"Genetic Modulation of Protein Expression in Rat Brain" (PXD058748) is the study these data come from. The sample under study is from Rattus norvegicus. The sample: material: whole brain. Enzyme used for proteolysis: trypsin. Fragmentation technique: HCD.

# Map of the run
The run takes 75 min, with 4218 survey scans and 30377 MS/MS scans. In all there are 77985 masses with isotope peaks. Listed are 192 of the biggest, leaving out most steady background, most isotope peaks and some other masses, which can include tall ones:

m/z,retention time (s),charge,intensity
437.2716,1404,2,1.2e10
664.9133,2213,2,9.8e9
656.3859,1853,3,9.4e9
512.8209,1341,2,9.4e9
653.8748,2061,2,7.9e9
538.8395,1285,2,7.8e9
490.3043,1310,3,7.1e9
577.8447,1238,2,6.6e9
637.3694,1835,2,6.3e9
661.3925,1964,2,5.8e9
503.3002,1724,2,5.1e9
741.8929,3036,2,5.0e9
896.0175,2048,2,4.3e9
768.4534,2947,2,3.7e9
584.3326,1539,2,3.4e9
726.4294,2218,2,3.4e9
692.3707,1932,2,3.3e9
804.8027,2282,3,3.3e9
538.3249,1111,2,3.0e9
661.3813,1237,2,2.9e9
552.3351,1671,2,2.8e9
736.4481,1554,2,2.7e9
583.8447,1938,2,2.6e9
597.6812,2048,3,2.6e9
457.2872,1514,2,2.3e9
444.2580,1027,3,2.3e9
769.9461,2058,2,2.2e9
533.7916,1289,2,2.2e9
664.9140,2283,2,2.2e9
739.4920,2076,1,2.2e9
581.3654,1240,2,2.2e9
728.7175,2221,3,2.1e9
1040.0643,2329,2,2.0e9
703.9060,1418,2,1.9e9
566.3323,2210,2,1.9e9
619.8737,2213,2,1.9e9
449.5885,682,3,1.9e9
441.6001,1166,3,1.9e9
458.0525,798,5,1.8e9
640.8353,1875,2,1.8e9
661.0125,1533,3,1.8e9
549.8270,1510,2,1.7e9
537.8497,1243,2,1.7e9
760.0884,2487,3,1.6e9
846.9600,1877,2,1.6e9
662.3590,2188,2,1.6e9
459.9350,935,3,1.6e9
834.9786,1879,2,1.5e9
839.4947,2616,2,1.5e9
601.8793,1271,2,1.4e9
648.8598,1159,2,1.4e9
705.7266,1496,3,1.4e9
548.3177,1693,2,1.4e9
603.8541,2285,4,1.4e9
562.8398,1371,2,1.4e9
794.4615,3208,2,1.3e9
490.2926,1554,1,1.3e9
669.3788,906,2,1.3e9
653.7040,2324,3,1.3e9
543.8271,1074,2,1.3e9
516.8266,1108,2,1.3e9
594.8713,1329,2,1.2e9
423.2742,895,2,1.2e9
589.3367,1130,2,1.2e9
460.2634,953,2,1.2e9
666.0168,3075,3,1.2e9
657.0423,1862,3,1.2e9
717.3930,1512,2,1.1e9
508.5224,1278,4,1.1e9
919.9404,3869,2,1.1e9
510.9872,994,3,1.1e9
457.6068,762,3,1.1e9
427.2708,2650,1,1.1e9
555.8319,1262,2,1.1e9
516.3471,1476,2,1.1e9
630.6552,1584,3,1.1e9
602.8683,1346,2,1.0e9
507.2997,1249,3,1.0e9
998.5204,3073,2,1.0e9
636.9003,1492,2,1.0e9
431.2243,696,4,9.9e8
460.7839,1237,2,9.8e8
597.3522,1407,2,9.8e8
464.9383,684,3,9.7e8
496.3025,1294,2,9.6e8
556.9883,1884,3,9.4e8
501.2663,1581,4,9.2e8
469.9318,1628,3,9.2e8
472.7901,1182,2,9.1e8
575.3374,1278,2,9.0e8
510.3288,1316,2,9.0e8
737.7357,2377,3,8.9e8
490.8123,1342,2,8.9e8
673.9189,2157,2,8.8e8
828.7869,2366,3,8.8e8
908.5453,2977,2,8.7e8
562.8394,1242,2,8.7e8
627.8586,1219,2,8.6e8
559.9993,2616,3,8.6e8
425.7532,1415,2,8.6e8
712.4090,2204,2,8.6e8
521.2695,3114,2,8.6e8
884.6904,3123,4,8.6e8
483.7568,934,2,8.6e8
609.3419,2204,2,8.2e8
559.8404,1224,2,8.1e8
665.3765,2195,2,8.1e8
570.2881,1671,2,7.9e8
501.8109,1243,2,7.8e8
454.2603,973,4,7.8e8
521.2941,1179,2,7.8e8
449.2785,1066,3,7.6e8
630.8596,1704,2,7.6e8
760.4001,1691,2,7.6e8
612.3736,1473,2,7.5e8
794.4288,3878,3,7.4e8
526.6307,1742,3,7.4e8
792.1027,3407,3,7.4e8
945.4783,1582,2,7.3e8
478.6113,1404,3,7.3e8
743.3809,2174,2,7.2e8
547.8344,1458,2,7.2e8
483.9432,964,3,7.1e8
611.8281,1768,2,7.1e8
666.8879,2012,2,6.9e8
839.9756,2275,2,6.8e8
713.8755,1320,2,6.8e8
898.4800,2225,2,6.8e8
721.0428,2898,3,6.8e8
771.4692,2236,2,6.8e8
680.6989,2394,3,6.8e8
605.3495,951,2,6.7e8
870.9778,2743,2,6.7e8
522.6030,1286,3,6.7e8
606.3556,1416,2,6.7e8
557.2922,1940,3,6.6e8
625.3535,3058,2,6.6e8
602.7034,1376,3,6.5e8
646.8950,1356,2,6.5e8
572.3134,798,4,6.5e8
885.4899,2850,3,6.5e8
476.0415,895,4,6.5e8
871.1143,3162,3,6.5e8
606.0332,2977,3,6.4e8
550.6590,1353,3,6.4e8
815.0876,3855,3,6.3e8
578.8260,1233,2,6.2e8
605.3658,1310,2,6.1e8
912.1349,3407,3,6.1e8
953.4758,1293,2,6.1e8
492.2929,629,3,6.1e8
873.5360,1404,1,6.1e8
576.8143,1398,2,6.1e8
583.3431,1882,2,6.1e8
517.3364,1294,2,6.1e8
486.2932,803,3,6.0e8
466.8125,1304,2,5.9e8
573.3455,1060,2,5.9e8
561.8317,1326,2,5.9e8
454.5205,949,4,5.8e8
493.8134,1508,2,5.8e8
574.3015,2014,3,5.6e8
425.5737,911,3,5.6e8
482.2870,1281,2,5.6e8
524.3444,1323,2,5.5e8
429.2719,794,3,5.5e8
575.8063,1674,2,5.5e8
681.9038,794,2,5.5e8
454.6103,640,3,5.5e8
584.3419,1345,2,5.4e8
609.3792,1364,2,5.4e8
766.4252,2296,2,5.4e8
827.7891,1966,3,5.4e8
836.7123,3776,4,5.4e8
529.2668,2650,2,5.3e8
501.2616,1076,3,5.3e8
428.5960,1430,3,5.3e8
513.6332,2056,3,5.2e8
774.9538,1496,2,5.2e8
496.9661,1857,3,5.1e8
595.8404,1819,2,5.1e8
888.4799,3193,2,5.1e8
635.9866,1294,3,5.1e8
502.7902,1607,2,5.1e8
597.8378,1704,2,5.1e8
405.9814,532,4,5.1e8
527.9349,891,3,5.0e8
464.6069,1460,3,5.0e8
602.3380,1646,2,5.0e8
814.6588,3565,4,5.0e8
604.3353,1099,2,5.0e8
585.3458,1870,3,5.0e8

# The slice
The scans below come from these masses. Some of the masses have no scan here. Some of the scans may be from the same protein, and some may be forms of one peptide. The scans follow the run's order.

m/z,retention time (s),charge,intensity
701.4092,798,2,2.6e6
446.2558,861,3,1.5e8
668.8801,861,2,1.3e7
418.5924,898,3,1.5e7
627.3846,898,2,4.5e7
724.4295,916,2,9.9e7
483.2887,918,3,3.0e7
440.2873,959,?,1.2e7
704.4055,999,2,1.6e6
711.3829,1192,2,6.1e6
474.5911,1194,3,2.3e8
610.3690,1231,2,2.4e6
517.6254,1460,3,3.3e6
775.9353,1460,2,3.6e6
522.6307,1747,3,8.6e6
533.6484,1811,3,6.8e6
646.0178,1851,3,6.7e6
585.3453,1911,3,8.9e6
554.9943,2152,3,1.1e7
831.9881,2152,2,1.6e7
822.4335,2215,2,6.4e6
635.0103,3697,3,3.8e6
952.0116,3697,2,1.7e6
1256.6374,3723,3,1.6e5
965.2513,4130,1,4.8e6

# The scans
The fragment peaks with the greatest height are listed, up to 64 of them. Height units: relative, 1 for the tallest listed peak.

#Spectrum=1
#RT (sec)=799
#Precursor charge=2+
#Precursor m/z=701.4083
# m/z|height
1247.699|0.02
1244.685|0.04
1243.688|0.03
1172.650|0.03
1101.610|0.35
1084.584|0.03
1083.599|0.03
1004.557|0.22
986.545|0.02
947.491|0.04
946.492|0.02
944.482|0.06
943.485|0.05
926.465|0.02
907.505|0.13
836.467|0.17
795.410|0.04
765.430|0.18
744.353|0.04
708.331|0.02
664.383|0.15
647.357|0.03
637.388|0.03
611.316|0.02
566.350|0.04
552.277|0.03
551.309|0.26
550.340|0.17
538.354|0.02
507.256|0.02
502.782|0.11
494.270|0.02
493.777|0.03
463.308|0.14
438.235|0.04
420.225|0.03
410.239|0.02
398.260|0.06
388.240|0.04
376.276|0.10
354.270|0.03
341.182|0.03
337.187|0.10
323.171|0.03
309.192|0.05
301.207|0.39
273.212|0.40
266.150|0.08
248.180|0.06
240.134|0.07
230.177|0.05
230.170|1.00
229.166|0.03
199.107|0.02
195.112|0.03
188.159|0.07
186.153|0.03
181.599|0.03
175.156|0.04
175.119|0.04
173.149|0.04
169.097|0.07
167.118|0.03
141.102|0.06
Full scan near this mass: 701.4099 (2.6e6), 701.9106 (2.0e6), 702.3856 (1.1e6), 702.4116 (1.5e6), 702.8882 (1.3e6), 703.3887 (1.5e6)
Likeliest peptide: [TMT6plex]-APPAATNSSK[TMT6plex] (very strong, 99%)
Protein: Nucleolar transcription factor 1 (Ubtf, P25977)
Assigned peaks: 376.28 y1 +K[TMT6plex], 463.31 y2 +S, 550.34 y3 +S, 664.38 y4 +N, 765.43 y5 +T, 836.47 y6 +A, 907.51 y7 +A, 1004.56 y8 +P, 502.78 y8^2+, 1101.61 y9 +P, 551.31 y9^2+, 301.21 b1 +[TMT6plex]-A, 398.26 b2 +P, 566.35 b4 +PA, 637.39 b5 +A, 647.36 y4-NH3, 986.55 y8-H2O, 493.78 y8-H2O^2+, 494.27 y8-NH3^2+, 1083.60 y9-H2O, 1084.58 y9-NH3, 273.21 a1, 538.35 a4, 141.10 int(PA-CO), 167.12 int(PP-CO), 169.10 int(PA), 195.11 int(PP), 240.13 int(PAA), 266.15 int(PPA), 337.19 int(PPAA), 341.18 int(PAAT), 438.24 int(PPAAT), 552.28 int(PPAATN), 230.17 cleaved tag

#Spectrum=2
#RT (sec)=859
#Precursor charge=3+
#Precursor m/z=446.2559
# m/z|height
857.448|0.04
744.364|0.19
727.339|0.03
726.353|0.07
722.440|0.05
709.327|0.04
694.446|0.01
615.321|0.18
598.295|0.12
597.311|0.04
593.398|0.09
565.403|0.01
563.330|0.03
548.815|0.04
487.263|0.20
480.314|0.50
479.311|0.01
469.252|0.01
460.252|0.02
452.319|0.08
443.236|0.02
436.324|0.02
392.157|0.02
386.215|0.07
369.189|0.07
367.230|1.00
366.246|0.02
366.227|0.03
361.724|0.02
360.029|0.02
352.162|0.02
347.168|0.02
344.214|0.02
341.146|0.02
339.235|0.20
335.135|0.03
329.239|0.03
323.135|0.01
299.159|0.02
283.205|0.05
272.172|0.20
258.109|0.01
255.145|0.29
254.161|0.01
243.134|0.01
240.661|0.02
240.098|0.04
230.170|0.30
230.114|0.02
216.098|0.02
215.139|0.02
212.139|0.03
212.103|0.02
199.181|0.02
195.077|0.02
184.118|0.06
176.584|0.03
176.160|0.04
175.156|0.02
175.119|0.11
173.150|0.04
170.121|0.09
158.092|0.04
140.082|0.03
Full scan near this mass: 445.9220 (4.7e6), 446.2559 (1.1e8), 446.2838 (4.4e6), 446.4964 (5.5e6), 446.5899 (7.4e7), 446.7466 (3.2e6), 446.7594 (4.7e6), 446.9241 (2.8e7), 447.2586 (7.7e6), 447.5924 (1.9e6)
Likeliest peptide: [TMT6plex]-HLLEQTNPR (very strong, 99%)
Protein: Methylthioribose-1-phosphate isomerase (Mri1, Q5HZE4)
Assigned peaks: 175.12 y1 +R, 272.17 y2 +P, 386.22 y3 +N, 487.26 y4 +T, 615.32 y5 +Q, 744.36 y6 +E, 857.45 y7 +L, 367.23 b1 +[TMT6plex]-H, 184.12 b1^2+, 480.31 b2 +L, 240.66 b2^2+, 593.40 b3 +L, 722.44 b4 +E, 361.72 b4^2+, 158.09 y1-NH3, 254.16 y2-H2O, 255.15 y2-NH3, 369.19 y3-NH3, 469.25 y4-H2O, 597.31 y5-H2O, 598.30 y5-NH3, 299.16 y5-H2O^2+, 726.35 y6-H2O, 727.34 y6-NH3, 339.24 a1, 452.32 a2, 565.40 a3, 694.45 a4, 212.10 int(NP), 215.14 int(LE-CO), 216.10 int(TN), 230.11 int(QT), 240.10 int(EQ-H2O), 243.13 int(LE), 258.11 int(EQ), 230.17 cleaved tag

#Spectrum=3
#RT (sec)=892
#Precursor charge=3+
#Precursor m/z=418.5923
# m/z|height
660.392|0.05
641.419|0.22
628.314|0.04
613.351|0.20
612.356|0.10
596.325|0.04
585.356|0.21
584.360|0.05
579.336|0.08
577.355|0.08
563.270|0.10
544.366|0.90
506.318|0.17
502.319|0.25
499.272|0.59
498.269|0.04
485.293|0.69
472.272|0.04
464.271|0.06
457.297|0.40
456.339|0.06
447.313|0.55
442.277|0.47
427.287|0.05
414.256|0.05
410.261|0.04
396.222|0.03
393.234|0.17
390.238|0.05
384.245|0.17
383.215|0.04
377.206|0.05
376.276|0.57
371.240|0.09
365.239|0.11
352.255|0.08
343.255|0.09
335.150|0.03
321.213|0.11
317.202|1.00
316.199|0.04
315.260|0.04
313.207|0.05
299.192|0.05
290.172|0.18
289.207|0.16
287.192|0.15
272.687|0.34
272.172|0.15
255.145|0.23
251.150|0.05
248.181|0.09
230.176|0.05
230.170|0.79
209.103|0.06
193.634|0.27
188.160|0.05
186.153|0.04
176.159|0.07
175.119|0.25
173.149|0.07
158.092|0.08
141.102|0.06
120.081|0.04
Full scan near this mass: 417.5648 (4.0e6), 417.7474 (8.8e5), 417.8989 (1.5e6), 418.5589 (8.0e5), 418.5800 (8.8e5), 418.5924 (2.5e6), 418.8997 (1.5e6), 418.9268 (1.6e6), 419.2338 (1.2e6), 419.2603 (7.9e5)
Likeliest peptide: [TMT6plex]-SPAQPPAK[TMT6plex] (very strong, 99%)
Protein: Protein piccolo (Pclo, Q9JKS6)
Assigned peaks: 376.28 y1 +K[TMT6plex], 447.31 y2 +A, 544.37 y3 +P, 272.69 y3^2+, 641.42 y4 +P, 321.21 y4^2+, 317.20 b1 +[TMT6plex]-S, 414.26 b2 +P, 485.29 b3 +A, 613.35 b4 +Q, 596.33 b4-NH3, 289.21 a1, 457.30 a3, 585.36 a4, 230.17 cleaved tag
Another precursor seems to contribute: [TMT6plex]-M[Oxidation]ADLHAVPR (3+), giving 175.12 y1, 272.17 y2, 371.24 y3, 442.28 y4, 563.27 b3, 579.34 y5

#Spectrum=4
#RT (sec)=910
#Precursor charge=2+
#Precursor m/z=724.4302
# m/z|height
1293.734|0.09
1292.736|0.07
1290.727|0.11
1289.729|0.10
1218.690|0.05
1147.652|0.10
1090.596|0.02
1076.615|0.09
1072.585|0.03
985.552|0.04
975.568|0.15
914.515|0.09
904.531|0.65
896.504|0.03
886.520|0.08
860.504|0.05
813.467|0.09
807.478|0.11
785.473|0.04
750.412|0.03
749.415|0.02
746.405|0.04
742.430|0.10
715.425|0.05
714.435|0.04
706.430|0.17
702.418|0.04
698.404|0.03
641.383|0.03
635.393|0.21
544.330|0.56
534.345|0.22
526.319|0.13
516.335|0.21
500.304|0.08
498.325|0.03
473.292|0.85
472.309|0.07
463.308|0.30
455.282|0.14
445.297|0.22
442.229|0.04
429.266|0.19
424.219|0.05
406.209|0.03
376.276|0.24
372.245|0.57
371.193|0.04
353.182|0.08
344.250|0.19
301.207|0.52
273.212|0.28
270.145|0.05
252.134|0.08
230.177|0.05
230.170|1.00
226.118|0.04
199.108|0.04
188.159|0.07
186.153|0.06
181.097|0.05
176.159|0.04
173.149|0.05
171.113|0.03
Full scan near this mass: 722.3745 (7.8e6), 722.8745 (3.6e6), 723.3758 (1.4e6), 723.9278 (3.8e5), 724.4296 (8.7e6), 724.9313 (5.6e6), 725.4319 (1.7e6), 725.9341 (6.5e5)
Likeliest peptide: [TMT6plex]-AATAPTATASK[TMT6plex] (very strong, 99%)
Protein: Protein piccolo (Pclo, Q9JKS6)
Assigned peaks: 376.28 y1 +K[TMT6plex], 463.31 y2 +S, 534.35 y3 +A, 635.39 y4 +T, 706.43 y5 +A, 807.48 y6 +T, 904.53 y7 +P, 975.57 y8 +A, 1076.62 y9 +T, 1147.65 y10 +A, 301.21 b1 +[TMT6plex]-A, 372.25 b2 +A, 473.29 b3 +T, 544.33 b4 +A, 641.38 b5 +P, 742.43 b6 +T, 813.47 b7 +A, 914.52 b8 +T, 985.55 b9 +A, 1072.59 b10 +S, 516.34 y3-H2O, 886.52 y7-H2O, 455.28 b3-H2O, 526.32 b4-H2O, 896.50 b8-H2O, 273.21 a1, 344.25 a2, 445.30 a3, 714.44 a6, 785.47 a7, 715.43 p-H2O^2+, 171.11 int(PT-CO), 181.10 int(PT-H2O), 199.11 int(PT), 252.13 int(TAP-H2O), 270.15 int(TAP), 371.19 int(TAPT), 442.23 int(PTATA), 230.17 cleaved tag

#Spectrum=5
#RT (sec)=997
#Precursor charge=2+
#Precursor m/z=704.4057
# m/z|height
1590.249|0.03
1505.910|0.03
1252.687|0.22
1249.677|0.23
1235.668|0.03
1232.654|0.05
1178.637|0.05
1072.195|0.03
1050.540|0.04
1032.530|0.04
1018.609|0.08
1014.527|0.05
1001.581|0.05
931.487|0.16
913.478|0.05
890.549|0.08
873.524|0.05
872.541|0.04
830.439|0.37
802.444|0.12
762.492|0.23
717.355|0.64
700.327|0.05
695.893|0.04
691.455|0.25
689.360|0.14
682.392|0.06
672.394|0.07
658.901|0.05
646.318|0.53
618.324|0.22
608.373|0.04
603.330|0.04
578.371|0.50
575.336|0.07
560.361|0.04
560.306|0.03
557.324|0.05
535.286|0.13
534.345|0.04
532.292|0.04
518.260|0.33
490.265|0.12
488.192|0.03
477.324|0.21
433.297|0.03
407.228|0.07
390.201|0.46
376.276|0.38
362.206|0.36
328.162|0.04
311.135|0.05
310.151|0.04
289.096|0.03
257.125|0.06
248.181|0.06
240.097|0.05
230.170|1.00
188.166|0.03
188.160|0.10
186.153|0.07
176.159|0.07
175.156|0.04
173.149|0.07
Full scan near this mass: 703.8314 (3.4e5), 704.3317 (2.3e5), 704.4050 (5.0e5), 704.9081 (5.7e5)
Likeliest peptide: [TMT6plex]-C[Carbamidomethyl]QVNVTTK[TMT6plex] (weak, 40%)
Assigned peaks: 376.28 y1 +K[TMT6plex], 477.32 y2 +T, 578.37 y3 +T, 890.55 y6 +VNV, 1018.61 y7 +Q, 390.20 b1 +[TMT6plex]-C[Carbamidomethyl], 518.26 b2 +Q, 830.44 b5 +VNV, 931.49 b6 +T, 1032.53 b7 +T, 560.36 y3-H2O, 872.54 y6-H2O, 873.52 y6-NH3, 1001.58 y7-NH3, 913.48 b6-H2O, 1014.53 b7-H2O, 362.21 a1, 490.27 a2, 802.44 a5, 695.89 p-NH3^2+, 230.17 cleaved tag

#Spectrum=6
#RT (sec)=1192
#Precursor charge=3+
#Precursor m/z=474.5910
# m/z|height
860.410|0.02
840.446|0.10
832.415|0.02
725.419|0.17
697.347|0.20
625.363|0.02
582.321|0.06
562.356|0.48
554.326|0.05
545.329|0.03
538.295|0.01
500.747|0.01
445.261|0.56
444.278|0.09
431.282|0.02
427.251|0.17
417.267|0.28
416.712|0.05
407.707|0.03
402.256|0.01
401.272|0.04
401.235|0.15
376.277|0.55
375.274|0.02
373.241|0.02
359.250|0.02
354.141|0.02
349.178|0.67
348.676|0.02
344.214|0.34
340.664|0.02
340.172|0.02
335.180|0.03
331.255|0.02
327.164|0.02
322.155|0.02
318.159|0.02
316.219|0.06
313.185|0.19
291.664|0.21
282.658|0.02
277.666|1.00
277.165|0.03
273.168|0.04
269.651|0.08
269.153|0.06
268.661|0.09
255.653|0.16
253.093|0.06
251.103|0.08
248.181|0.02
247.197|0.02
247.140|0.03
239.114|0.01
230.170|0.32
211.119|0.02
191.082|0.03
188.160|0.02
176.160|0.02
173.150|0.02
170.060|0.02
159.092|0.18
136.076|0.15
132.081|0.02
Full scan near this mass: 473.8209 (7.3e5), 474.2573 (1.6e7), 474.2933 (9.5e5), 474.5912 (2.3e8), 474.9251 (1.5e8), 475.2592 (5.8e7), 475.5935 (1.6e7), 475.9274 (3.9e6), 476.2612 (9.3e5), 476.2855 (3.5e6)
Likeliest peptide: [TMT6plex]-NTHDYWK[TMT6plex] (very strong, 99%)
Protein: inorganic diphosphatase (Ppa1, Q499R7)
Assigned peaks: 376.28 y1 +K[TMT6plex], 562.36 y2 +W, 725.42 y3 +Y, 840.45 y4 +D, 344.21 b1 +[TMT6plex]-N, 445.26 b2 +T, 582.32 b3 +H, 291.66 b3^2+, 697.35 b4 +D, 349.18 b4^2+, 860.41 b5 +Y, 359.25 y1-NH3, 545.33 y2-NH3, 273.17 y2-NH3^2+, 427.25 b2-H2O, 282.66 b3-H2O^2+, 340.17 b4-H2O^2+, 340.66 b4-NH3^2+, 316.22 a1, 417.27 a2, 554.33 a3, 832.42 a5, 211.12 int(TH-CO), 239.11 int(TH), 253.09 int(HD), 354.14 int(THD), 136.08 immonium Y, 159.09 immonium W, 230.17 cleaved tag

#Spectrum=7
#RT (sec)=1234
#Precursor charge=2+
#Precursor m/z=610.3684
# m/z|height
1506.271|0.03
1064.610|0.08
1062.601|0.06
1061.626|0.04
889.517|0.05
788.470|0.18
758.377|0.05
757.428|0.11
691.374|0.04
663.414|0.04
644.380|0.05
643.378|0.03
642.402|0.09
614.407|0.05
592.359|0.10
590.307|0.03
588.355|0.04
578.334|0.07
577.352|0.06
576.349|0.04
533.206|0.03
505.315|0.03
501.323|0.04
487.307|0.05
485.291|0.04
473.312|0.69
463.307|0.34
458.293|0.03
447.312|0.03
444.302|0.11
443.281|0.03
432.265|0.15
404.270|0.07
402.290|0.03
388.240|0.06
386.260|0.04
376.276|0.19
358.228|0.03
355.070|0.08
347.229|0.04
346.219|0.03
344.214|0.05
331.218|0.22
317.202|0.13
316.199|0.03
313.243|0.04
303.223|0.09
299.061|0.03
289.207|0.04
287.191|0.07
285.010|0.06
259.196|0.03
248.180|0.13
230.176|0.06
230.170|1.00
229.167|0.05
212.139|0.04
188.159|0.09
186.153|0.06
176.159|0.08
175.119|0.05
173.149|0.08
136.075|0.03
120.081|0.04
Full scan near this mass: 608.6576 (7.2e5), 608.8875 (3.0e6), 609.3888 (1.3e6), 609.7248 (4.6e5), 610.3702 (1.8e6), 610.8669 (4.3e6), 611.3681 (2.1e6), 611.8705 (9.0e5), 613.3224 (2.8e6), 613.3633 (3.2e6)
Likeliest peptide: [TMT6plex]-TTPLDSK[TMT6plex] (very strong, 98%)
Protein: Protein piccolo (Pclo, Q9JKS6)
Assigned peaks: 376.28 y1 +K[TMT6plex], 463.31 y2 +S, 578.33 y3 +D, 788.47 y5 +PL, 889.52 y6 +T, 331.22 b1 +[TMT6plex]-T, 432.27 b2 +T, 642.40 b4 +PL, 757.43 b5 +D, 303.22 a1, 404.27 a2, 501.32 a3, 614.41 a4, 230.17 cleaved tag

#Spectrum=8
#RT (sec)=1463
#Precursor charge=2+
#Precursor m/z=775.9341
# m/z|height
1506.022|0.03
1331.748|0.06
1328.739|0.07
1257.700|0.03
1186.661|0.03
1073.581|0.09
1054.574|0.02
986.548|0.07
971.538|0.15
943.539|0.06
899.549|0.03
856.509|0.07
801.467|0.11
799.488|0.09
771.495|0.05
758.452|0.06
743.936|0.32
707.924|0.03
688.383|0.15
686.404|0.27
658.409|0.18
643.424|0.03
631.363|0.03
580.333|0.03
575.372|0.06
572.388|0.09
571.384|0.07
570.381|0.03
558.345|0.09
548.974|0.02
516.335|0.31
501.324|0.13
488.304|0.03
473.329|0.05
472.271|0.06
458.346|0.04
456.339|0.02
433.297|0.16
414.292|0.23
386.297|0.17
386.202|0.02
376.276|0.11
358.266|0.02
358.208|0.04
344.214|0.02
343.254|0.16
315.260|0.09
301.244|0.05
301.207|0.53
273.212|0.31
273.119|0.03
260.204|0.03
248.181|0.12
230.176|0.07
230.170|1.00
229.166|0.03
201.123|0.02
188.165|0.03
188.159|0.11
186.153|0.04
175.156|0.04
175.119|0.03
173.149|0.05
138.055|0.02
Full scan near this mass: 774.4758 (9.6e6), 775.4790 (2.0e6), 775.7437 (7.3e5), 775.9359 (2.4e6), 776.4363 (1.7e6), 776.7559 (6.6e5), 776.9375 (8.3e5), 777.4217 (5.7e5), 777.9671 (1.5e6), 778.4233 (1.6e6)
Likeliest peptide: [TMT6plex]-AISGQLGDM[Oxidation]GK[TMT6plex] (very strong, 99%)
Protein: Protein piccolo (Pclo, Q9JKS6)
Assigned peaks: 376.28 y1 +K[TMT6plex], 433.30 y2 +G, 580.33 y3 +M[Oxidation], 301.21 b1 +[TMT6plex]-A, 414.29 b2 +I, 501.32 b3 +S, 558.35 b4 +G, 686.40 b5 +Q, 799.49 b6 +L, 856.51 b7 +G, 971.54 b8 +D, 358.27 y1-H2O, 516.34 y3-CH4SO, 631.36 y4-CH4SO, 688.38 y5-CH4SO, 801.47 y6-CH4SO, 986.55 y8-CH4SO, 1073.58 y9-CH4SO, 1186.66 y10-CH4SO, 1054.57 b9-CH4SO, 273.21 a1, 386.30 a2, 473.33 a3, 658.41 a5, 771.50 a6, 943.54 a8, 743.94 p-CH4SO^2+, 273.12 int(SGQ), 386.20 int(ISGQ), 230.17 cleaved tag

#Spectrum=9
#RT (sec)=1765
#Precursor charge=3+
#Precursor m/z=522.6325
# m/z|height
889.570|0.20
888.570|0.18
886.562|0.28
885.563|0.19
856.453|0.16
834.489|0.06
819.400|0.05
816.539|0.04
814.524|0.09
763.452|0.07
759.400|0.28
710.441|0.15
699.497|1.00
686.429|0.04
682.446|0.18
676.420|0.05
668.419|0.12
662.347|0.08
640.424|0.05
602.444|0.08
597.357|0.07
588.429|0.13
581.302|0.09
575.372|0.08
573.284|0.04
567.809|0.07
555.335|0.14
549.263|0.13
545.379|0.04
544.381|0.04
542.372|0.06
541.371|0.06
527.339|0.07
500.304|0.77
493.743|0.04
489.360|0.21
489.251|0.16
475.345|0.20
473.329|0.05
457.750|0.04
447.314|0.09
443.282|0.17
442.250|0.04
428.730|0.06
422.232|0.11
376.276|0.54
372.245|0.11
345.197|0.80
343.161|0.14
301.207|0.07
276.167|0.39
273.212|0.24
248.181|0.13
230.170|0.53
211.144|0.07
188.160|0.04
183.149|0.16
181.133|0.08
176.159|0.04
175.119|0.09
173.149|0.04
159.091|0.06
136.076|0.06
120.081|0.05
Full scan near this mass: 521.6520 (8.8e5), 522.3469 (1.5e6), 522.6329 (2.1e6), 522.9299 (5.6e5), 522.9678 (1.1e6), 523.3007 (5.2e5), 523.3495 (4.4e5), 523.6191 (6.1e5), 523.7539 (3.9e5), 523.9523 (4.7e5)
Likeliest peptide: [TMT6plex]-AAAGPLPPISADTR (very strong, 99%)
Protein: Protein piccolo (Pclo, Q9JKS6)
Assigned peaks: 175.12 y1 +R, 276.17 y2 +T, 549.26 y5 +SAD, 662.35 y6 +I, 759.40 y7 +P, 856.45 y8 +P, 428.73 y8^2+, 301.21 b1 +[TMT6plex]-A, 372.25 b2 +A, 443.28 b3 +A, 500.30 b4 +G, 597.36 b5 +P, 710.44 b6 +L, 273.21 a1, 682.45 a6, 230.17 cleaved tag

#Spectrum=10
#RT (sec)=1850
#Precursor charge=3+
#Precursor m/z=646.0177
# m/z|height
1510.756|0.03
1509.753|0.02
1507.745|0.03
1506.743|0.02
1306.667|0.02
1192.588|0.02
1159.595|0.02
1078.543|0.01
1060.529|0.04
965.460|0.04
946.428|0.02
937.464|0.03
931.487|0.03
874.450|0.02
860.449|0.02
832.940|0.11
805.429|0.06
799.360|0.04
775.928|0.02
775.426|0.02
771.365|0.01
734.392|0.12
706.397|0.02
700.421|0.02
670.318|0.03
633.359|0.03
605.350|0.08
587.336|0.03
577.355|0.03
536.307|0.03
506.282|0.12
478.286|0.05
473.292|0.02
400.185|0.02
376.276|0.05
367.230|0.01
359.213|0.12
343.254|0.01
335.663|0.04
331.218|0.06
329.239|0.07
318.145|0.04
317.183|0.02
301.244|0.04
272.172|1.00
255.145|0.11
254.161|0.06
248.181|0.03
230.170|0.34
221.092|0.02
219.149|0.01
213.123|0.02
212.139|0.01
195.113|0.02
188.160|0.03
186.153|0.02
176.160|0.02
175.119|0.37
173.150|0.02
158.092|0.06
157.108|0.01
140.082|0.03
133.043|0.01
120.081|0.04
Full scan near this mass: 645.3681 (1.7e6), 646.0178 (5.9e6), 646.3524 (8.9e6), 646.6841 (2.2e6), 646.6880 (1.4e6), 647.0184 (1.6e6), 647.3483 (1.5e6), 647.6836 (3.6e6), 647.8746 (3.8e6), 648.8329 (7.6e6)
Likeliest peptide: [TMT6plex]-EFVEAC[Carbamidomethyl]LNK[TMT6plex]DPR (very strong, 99%)
Protein: non-specific serine/threonine protein kinase (Stk25, A0A8I5ZQ80)
Assigned peaks: 175.12 y1 +R, 272.17 y2 +P, 359.21 b1 +[TMT6plex]-E, 506.28 b2 +F, 605.35 b3 +V, 734.39 b4 +E, 805.43 b5 +A, 965.46 b6 +C[Carbamidomethyl], 1078.54 b7 +L, 1192.59 b8 +N, 775.43 b9^2+ +K[TMT6plex], 832.94 b10^2+ +D, 157.11 y1-H2O, 158.09 y1-NH3, 254.16 y2-H2O, 255.15 y2-NH3, 587.34 b3-H2O, 1060.53 b7-H2O, 331.22 a1, 478.29 a2, 577.36 a3, 706.40 a4, 937.46 a6, 473.29 int(K[TMT6plex]D), 700.42 int(LNK[TMT6plex]D), 120.08 immonium F, 133.04 immonium C(cam), 230.17 cleaved tag, 775.93 b9^2+ 13C

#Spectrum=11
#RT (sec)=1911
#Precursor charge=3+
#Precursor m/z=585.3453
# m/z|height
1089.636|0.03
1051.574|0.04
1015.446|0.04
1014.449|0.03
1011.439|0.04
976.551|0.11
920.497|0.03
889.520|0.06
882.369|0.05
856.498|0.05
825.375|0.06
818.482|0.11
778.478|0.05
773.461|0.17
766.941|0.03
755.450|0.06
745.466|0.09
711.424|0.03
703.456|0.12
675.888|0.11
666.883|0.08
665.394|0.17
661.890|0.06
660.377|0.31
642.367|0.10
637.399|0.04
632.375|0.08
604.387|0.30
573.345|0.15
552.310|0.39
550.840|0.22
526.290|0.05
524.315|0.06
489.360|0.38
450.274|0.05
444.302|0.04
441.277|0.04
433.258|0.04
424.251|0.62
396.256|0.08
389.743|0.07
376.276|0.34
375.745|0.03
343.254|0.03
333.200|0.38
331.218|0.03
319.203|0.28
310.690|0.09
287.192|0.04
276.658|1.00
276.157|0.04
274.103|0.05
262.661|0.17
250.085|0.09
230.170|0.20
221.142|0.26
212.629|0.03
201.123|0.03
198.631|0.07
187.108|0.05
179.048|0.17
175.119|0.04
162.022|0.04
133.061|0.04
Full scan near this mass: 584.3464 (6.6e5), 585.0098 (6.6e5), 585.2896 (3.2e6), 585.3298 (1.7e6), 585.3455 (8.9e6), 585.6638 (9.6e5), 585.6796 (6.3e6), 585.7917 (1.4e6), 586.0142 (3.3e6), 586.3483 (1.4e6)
Likeliest peptide: [TMT6plex]-GHQLLSADVDIK[TMT6plex] (very strong, 99%)
Protein: Vesicle-fusing ATPase (Nsf, Q9QUL6)
Assigned peaks: 376.28 y1 +K[TMT6plex], 489.36 y2 +I, 604.39 y3 +D, 703.46 y4 +V, 818.48 y5 +D, 889.52 y6 +A, 976.55 y7 +S, 1089.64 y8 +L, 287.19 b1 +[TMT6plex]-G, 424.25 b2 +H, 212.63 b2^2+, 552.31 b3 +Q, 276.66 b3^2+, 665.39 b4 +L, 333.20 b4^2+, 778.48 b5 +L, 389.74 b5^2+, 433.26 b6^2+ +S, 1051.57 b8 +AD, 526.29 b8^2+, 396.26 a2, 524.32 a3, 637.40 a4, 201.12 int(LS), 274.10 int(SAD), 230.17 cleaved tag

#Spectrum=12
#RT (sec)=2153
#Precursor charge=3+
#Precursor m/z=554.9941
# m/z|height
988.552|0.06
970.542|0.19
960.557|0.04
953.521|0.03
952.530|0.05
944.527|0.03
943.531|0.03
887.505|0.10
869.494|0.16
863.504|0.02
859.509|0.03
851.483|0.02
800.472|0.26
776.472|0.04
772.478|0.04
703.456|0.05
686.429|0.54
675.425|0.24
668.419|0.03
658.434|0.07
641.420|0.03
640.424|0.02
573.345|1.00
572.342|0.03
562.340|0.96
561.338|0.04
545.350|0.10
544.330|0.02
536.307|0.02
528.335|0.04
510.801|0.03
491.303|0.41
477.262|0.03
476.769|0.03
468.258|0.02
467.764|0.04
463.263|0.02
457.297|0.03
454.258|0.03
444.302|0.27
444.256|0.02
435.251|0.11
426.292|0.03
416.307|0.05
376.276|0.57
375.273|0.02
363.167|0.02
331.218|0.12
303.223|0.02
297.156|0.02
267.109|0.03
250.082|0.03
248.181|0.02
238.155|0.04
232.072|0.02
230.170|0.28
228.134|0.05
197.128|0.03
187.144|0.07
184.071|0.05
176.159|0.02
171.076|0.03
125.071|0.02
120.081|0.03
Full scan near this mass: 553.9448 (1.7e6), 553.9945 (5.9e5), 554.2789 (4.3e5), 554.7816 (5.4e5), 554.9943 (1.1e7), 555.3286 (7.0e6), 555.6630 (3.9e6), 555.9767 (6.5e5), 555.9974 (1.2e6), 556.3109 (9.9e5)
Likeliest peptide: [TMT6plex]-TIELNSTIADK[TMT6plex] (very strong, 99%)
Protein: Protein piccolo (Pclo, Q9JKS6)
Assigned peaks: 376.28 y1 +K[TMT6plex], 491.30 y2 +D, 562.34 y3 +A, 675.43 y4 +I, 776.47 y5 +T, 863.50 y6 +S, 331.22 b1 +[TMT6plex]-T, 444.30 b2 +I, 573.35 b3 +E, 686.43 b4 +L, 800.47 b5 +N, 887.51 b6 +S, 988.55 b7 +T, 544.33 y3-H2O, 426.29 b2-H2O, 668.42 b4-H2O, 869.49 b6-H2O, 970.54 b7-H2O, 303.22 a1, 416.31 a2, 545.35 a3, 658.43 a4, 772.48 a5, 859.51 a6, 960.56 a7, 228.13 int(LN), 230.17 cleaved tag

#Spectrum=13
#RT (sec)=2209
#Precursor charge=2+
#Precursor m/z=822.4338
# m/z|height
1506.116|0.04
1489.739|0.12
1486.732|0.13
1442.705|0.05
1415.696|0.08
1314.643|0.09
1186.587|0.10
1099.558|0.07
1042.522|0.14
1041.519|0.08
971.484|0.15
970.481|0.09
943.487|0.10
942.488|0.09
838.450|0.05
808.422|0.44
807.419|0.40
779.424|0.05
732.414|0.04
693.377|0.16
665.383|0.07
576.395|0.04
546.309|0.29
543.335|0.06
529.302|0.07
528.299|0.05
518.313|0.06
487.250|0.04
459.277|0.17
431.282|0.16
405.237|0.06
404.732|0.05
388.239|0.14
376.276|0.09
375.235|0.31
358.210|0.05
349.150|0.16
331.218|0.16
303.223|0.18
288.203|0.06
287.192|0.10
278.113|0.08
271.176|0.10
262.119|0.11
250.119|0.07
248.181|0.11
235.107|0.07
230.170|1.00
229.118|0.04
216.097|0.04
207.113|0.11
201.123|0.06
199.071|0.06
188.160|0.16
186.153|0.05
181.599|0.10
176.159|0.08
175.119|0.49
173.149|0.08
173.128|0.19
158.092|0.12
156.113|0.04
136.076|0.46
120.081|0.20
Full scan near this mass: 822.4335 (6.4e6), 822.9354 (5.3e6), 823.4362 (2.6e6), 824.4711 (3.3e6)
Likeliest peptide: [TMT6plex]-TGASFNYAVESIR (very strong, 99%)
Protein: Ribosome-releasing factor 2, mitochondrial (Gfm2, Q5BJP6)
Assigned peaks: 175.12 y1 +R, 288.20 y2 +I, 375.24 y3 +S, 331.22 b1 +[TMT6plex]-T, 388.24 b2 +G, 459.28 b3 +A, 546.31 b4 +S, 693.38 b5 +F, 807.42 b6 +N, 970.48 b7 +Y, 1041.52 b8 +A, 158.09 y1-NH3, 271.18 y2-NH3, 358.21 y3-NH3, 487.25 y4-NH3, 528.30 b4-H2O, 303.22 a1, 431.28 a3, 518.31 a4, 665.38 a5, 779.42 a6, 942.49 a7, 173.13 int(SI-CO), 201.12 int(SI), 207.11 int(SF-CO), 216.10 int(GAS), 229.12 int(VE), 235.11 int(SF), 250.12 int(NY-CO), 262.12 int(FN), 278.11 int(NY), 349.15 int(SFN), 120.08 immonium F, 136.08 immonium Y, 230.17 cleaved tag, 943.49 a7 13C

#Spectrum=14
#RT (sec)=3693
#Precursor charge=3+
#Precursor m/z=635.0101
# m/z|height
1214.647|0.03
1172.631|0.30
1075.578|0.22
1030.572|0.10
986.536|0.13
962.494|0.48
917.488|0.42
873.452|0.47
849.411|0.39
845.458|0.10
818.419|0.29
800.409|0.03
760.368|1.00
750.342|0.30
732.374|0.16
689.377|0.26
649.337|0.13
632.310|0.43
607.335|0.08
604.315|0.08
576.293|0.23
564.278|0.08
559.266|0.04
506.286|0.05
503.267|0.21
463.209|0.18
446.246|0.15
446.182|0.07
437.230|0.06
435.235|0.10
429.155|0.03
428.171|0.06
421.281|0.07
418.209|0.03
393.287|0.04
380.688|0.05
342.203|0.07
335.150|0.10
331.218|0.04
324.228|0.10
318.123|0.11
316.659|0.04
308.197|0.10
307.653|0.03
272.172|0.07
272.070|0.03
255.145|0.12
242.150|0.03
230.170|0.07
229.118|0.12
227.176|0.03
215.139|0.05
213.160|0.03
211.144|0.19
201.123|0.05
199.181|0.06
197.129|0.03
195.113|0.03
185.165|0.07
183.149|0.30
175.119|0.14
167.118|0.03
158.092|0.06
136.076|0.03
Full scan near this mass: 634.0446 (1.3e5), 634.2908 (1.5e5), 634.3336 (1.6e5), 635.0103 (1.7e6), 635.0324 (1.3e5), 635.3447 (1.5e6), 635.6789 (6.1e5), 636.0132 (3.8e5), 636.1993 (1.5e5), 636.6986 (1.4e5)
Likeliest peptide: [TMT6plex]-TDGEQLIVEILQC[Carbamidomethyl]R (very strong, 99%)
Protein: Protein piccolo (Pclo, Q9JKS6)
Assigned peaks: 175.12 y1 +R, 335.15 y2 +C[Carbamidomethyl], 463.21 y3 +Q, 576.29 y4 +L, 689.38 y5 +I, 818.42 y6 +E, 917.49 y7 +V, 1030.57 y8 +I, 331.22 b1 +[TMT6plex]-T, 446.25 b2 +D, 503.27 b3 +G, 632.31 b4 +E, 760.37 b5 +Q, 873.45 b6 +L, 986.54 b7 +I, 1214.65 b9 +VE, 158.09 y1-NH3, 318.12 y2-NH3, 446.18 y3-NH3, 559.27 y4-NH3, 800.41 y6-H2O, 604.32 a4, 732.37 a5, 845.46 a6, 185.17 int(IV-CO), 199.18 int(LI-CO), 201.12 int(VE-CO), 213.16 int(IV), 227.18 int(LI), 229.12 int(VE), 242.15 int(QL), 342.20 int(IVE), 230.17 cleaved tag

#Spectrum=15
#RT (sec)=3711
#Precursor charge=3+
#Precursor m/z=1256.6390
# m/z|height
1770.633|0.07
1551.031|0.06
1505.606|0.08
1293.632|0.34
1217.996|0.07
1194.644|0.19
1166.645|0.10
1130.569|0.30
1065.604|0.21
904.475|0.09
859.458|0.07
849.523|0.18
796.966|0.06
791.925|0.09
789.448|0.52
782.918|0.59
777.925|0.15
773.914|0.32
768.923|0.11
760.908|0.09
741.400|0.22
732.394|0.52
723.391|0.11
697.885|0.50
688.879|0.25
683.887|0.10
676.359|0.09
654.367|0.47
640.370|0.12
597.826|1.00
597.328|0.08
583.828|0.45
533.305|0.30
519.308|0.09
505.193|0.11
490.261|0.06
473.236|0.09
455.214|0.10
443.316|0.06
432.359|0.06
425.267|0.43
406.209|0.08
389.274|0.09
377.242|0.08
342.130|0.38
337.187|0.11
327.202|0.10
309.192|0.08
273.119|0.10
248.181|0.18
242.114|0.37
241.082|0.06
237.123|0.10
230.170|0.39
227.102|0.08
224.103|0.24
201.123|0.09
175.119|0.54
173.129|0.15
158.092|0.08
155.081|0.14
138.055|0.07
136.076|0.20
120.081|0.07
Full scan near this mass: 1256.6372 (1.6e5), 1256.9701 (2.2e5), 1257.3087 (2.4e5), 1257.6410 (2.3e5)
Likeliest peptide: [TMT6plex]-FK[TMT6plex]DSEEISSTYFPGSIIDYPEDISVSLDR (very strong, 99%)
Protein: Protein piccolo (Pclo, Q9JKS6)
Assigned peaks: 175.12 y1 +R, 490.26 y4 +SLD, 676.36 y6 +SV, 789.45 y7 +I, 904.48 y8 +D, 1130.57 y10 +PE, 1293.63 y11 +Y, 377.24 b1 +[TMT6plex]-F, 849.52 b3 +K[TMT6plex]D, 425.27 b3^2+, 1065.60 b5 +SE, 533.31 b5^2+, 1194.64 b6 +E, 597.83 b6^2+, 654.37 b7^2+ +I, 697.89 b8^2+ +S, 741.40 b9^2+ +S, 791.93 b10^2+ +T, 158.09 y1-NH3, 273.12 y2-NH3, 473.24 y4-NH3, 237.12 y4-NH3^2+, 688.88 b8-H2O^2+, 732.39 b9-H2O^2+, 782.92 b10-H2O^2+, 1166.65 a6, 155.08 int(PG), 173.13 int(IS-CO), 201.12 int(IS), 224.10 int(PGS-H2O), 227.10 int(PE), 242.11 int(PGS), 342.13 int(PED), 455.21 int(PEDI), 505.19 int(DYPE), 120.08 immonium F, 136.08 immonium Y, 230.17 cleaved tag

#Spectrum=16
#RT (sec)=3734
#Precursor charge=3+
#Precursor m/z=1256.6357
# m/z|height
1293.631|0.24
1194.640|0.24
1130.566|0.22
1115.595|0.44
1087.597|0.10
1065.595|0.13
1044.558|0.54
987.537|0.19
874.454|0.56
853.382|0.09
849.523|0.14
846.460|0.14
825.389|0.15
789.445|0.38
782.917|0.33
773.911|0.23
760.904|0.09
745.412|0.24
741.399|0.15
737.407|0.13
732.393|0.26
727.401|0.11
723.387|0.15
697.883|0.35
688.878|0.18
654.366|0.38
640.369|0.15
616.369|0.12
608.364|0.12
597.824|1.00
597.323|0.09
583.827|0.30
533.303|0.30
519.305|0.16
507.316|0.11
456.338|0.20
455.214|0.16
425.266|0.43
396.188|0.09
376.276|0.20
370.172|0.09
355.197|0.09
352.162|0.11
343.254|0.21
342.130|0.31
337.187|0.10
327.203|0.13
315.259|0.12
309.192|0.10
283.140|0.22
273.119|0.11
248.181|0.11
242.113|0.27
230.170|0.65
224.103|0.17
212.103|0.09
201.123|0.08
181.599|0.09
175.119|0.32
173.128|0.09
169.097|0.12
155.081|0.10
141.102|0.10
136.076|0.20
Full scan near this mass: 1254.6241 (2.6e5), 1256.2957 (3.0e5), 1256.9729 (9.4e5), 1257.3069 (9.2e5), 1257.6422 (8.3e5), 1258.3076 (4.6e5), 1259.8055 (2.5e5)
Same precursor as scan 15 and at about the same time. The peaks in common include scan 15's b6^2+, b7^2+, b8^2+, b9^2+, y1, y7, y10 and y11.
Likeliest peptide: [TMT6plex]-FK[TMT6plex]DSEEISSTYFPGSIIDYPEDISVSLDR (strong, 90%)
Protein: Protein piccolo (Pclo, Q9JKS6)
Assigned peaks: 175.12 y1 +R, 789.45 y7, 1130.57 y10 +PED, 1293.63 y11 +Y, 849.52 b3 +[TMT6plex]-FK[TMT6plex]D, 425.27 b3^2+, 1065.60 b5 +SE, 533.30 b5^2+, 1194.64 b6 +E, 597.82 b6^2+, 654.37 b7^2+ +I, 697.88 b8^2+ +S, 741.40 b9^2+ +S, 273.12 y2-NH3, 688.88 b8-H2O^2+, 732.39 b9-H2O^2+, 782.92 b10-H2O^2+, 224.10 int(PGS-H2O), 242.11 int(PGS), 342.13 int(PED), 355.20 int(PGSI), 455.21 int(PEDI), 136.08 immonium Y, 230.17 cleaved tag

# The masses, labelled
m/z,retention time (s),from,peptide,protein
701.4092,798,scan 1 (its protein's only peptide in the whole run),[TMT6plex]-APPAATNSSK[TMT6plex],Ubtf (rests on one peptide)
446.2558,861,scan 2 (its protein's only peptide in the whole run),[TMT6plex]-HLLEQTNPR,Mri1 (rests on one peptide)
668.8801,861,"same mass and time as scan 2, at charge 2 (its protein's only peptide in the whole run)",[TMT6plex]-HLLEQTNPR,Mri1 (rests on one peptide)
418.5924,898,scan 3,[TMT6plex]-SPAQPPAK[TMT6plex],Pclo
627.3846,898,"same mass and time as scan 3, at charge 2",[TMT6plex]-SPAQPPAK[TMT6plex],Pclo
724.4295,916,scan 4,[TMT6plex]-AATAPTATASK[TMT6plex],Pclo
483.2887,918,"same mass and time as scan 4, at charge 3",[TMT6plex]-AATAPTATASK[TMT6plex],Pclo
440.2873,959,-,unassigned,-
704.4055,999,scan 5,[TMT6plex]-C[Carbamidomethyl]QVNVTTK[TMT6plex] (only a guess),-
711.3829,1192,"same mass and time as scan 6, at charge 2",[TMT6plex]-NTHDYWK[TMT6plex],Ppa1
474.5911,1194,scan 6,[TMT6plex]-NTHDYWK[TMT6plex],Ppa1
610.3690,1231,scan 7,[TMT6plex]-TTPLDSK[TMT6plex],Pclo
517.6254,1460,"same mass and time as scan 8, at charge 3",[TMT6plex]-AISGQLGDM[Oxidation]GK[TMT6plex],Pclo
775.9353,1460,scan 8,[TMT6plex]-AISGQLGDM[Oxidation]GK[TMT6plex],Pclo
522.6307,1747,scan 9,[TMT6plex]-AAAGPLPPISADTR,Pclo
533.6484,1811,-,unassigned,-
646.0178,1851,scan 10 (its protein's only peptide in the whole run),[TMT6plex]-EFVEAC[Carbamidomethyl]LNK[TMT6plex]DPR,Stk25 (rests on one peptide)
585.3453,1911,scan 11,[TMT6plex]-GHQLLSADVDIK[TMT6plex],Nsf
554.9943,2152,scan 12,[TMT6plex]-TIELNSTIADK[TMT6plex],Pclo
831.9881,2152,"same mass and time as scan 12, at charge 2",[TMT6plex]-TIELNSTIADK[TMT6plex],Pclo
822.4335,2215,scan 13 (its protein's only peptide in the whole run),[TMT6plex]-TGASFNYAVESIR,Gfm2 (rests on one peptide)
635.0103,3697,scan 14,[TMT6plex]-TDGEQLIVEILQC[Carbamidomethyl]R,Pclo
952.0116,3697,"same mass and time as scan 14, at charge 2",[TMT6plex]-TDGEQLIVEILQC[Carbamidomethyl]R,Pclo
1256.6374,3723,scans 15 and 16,[TMT6plex]-FK[TMT6plex]DSEEISSTYFPGSIIDYPEDISVSLDR,Pclo
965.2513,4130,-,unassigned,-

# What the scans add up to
- Scans 3, 4, 7, 8, 9, 12, 14, 15 and 16: 8 peptides of Protein piccolo (Pclo, Q9JKS6). These scans cover residues 301-308, 598-608, 764-770, 1065-1075, 1616-1626, 2167-2195, 4322-4335 and 4964-4977 of its 5085 residues.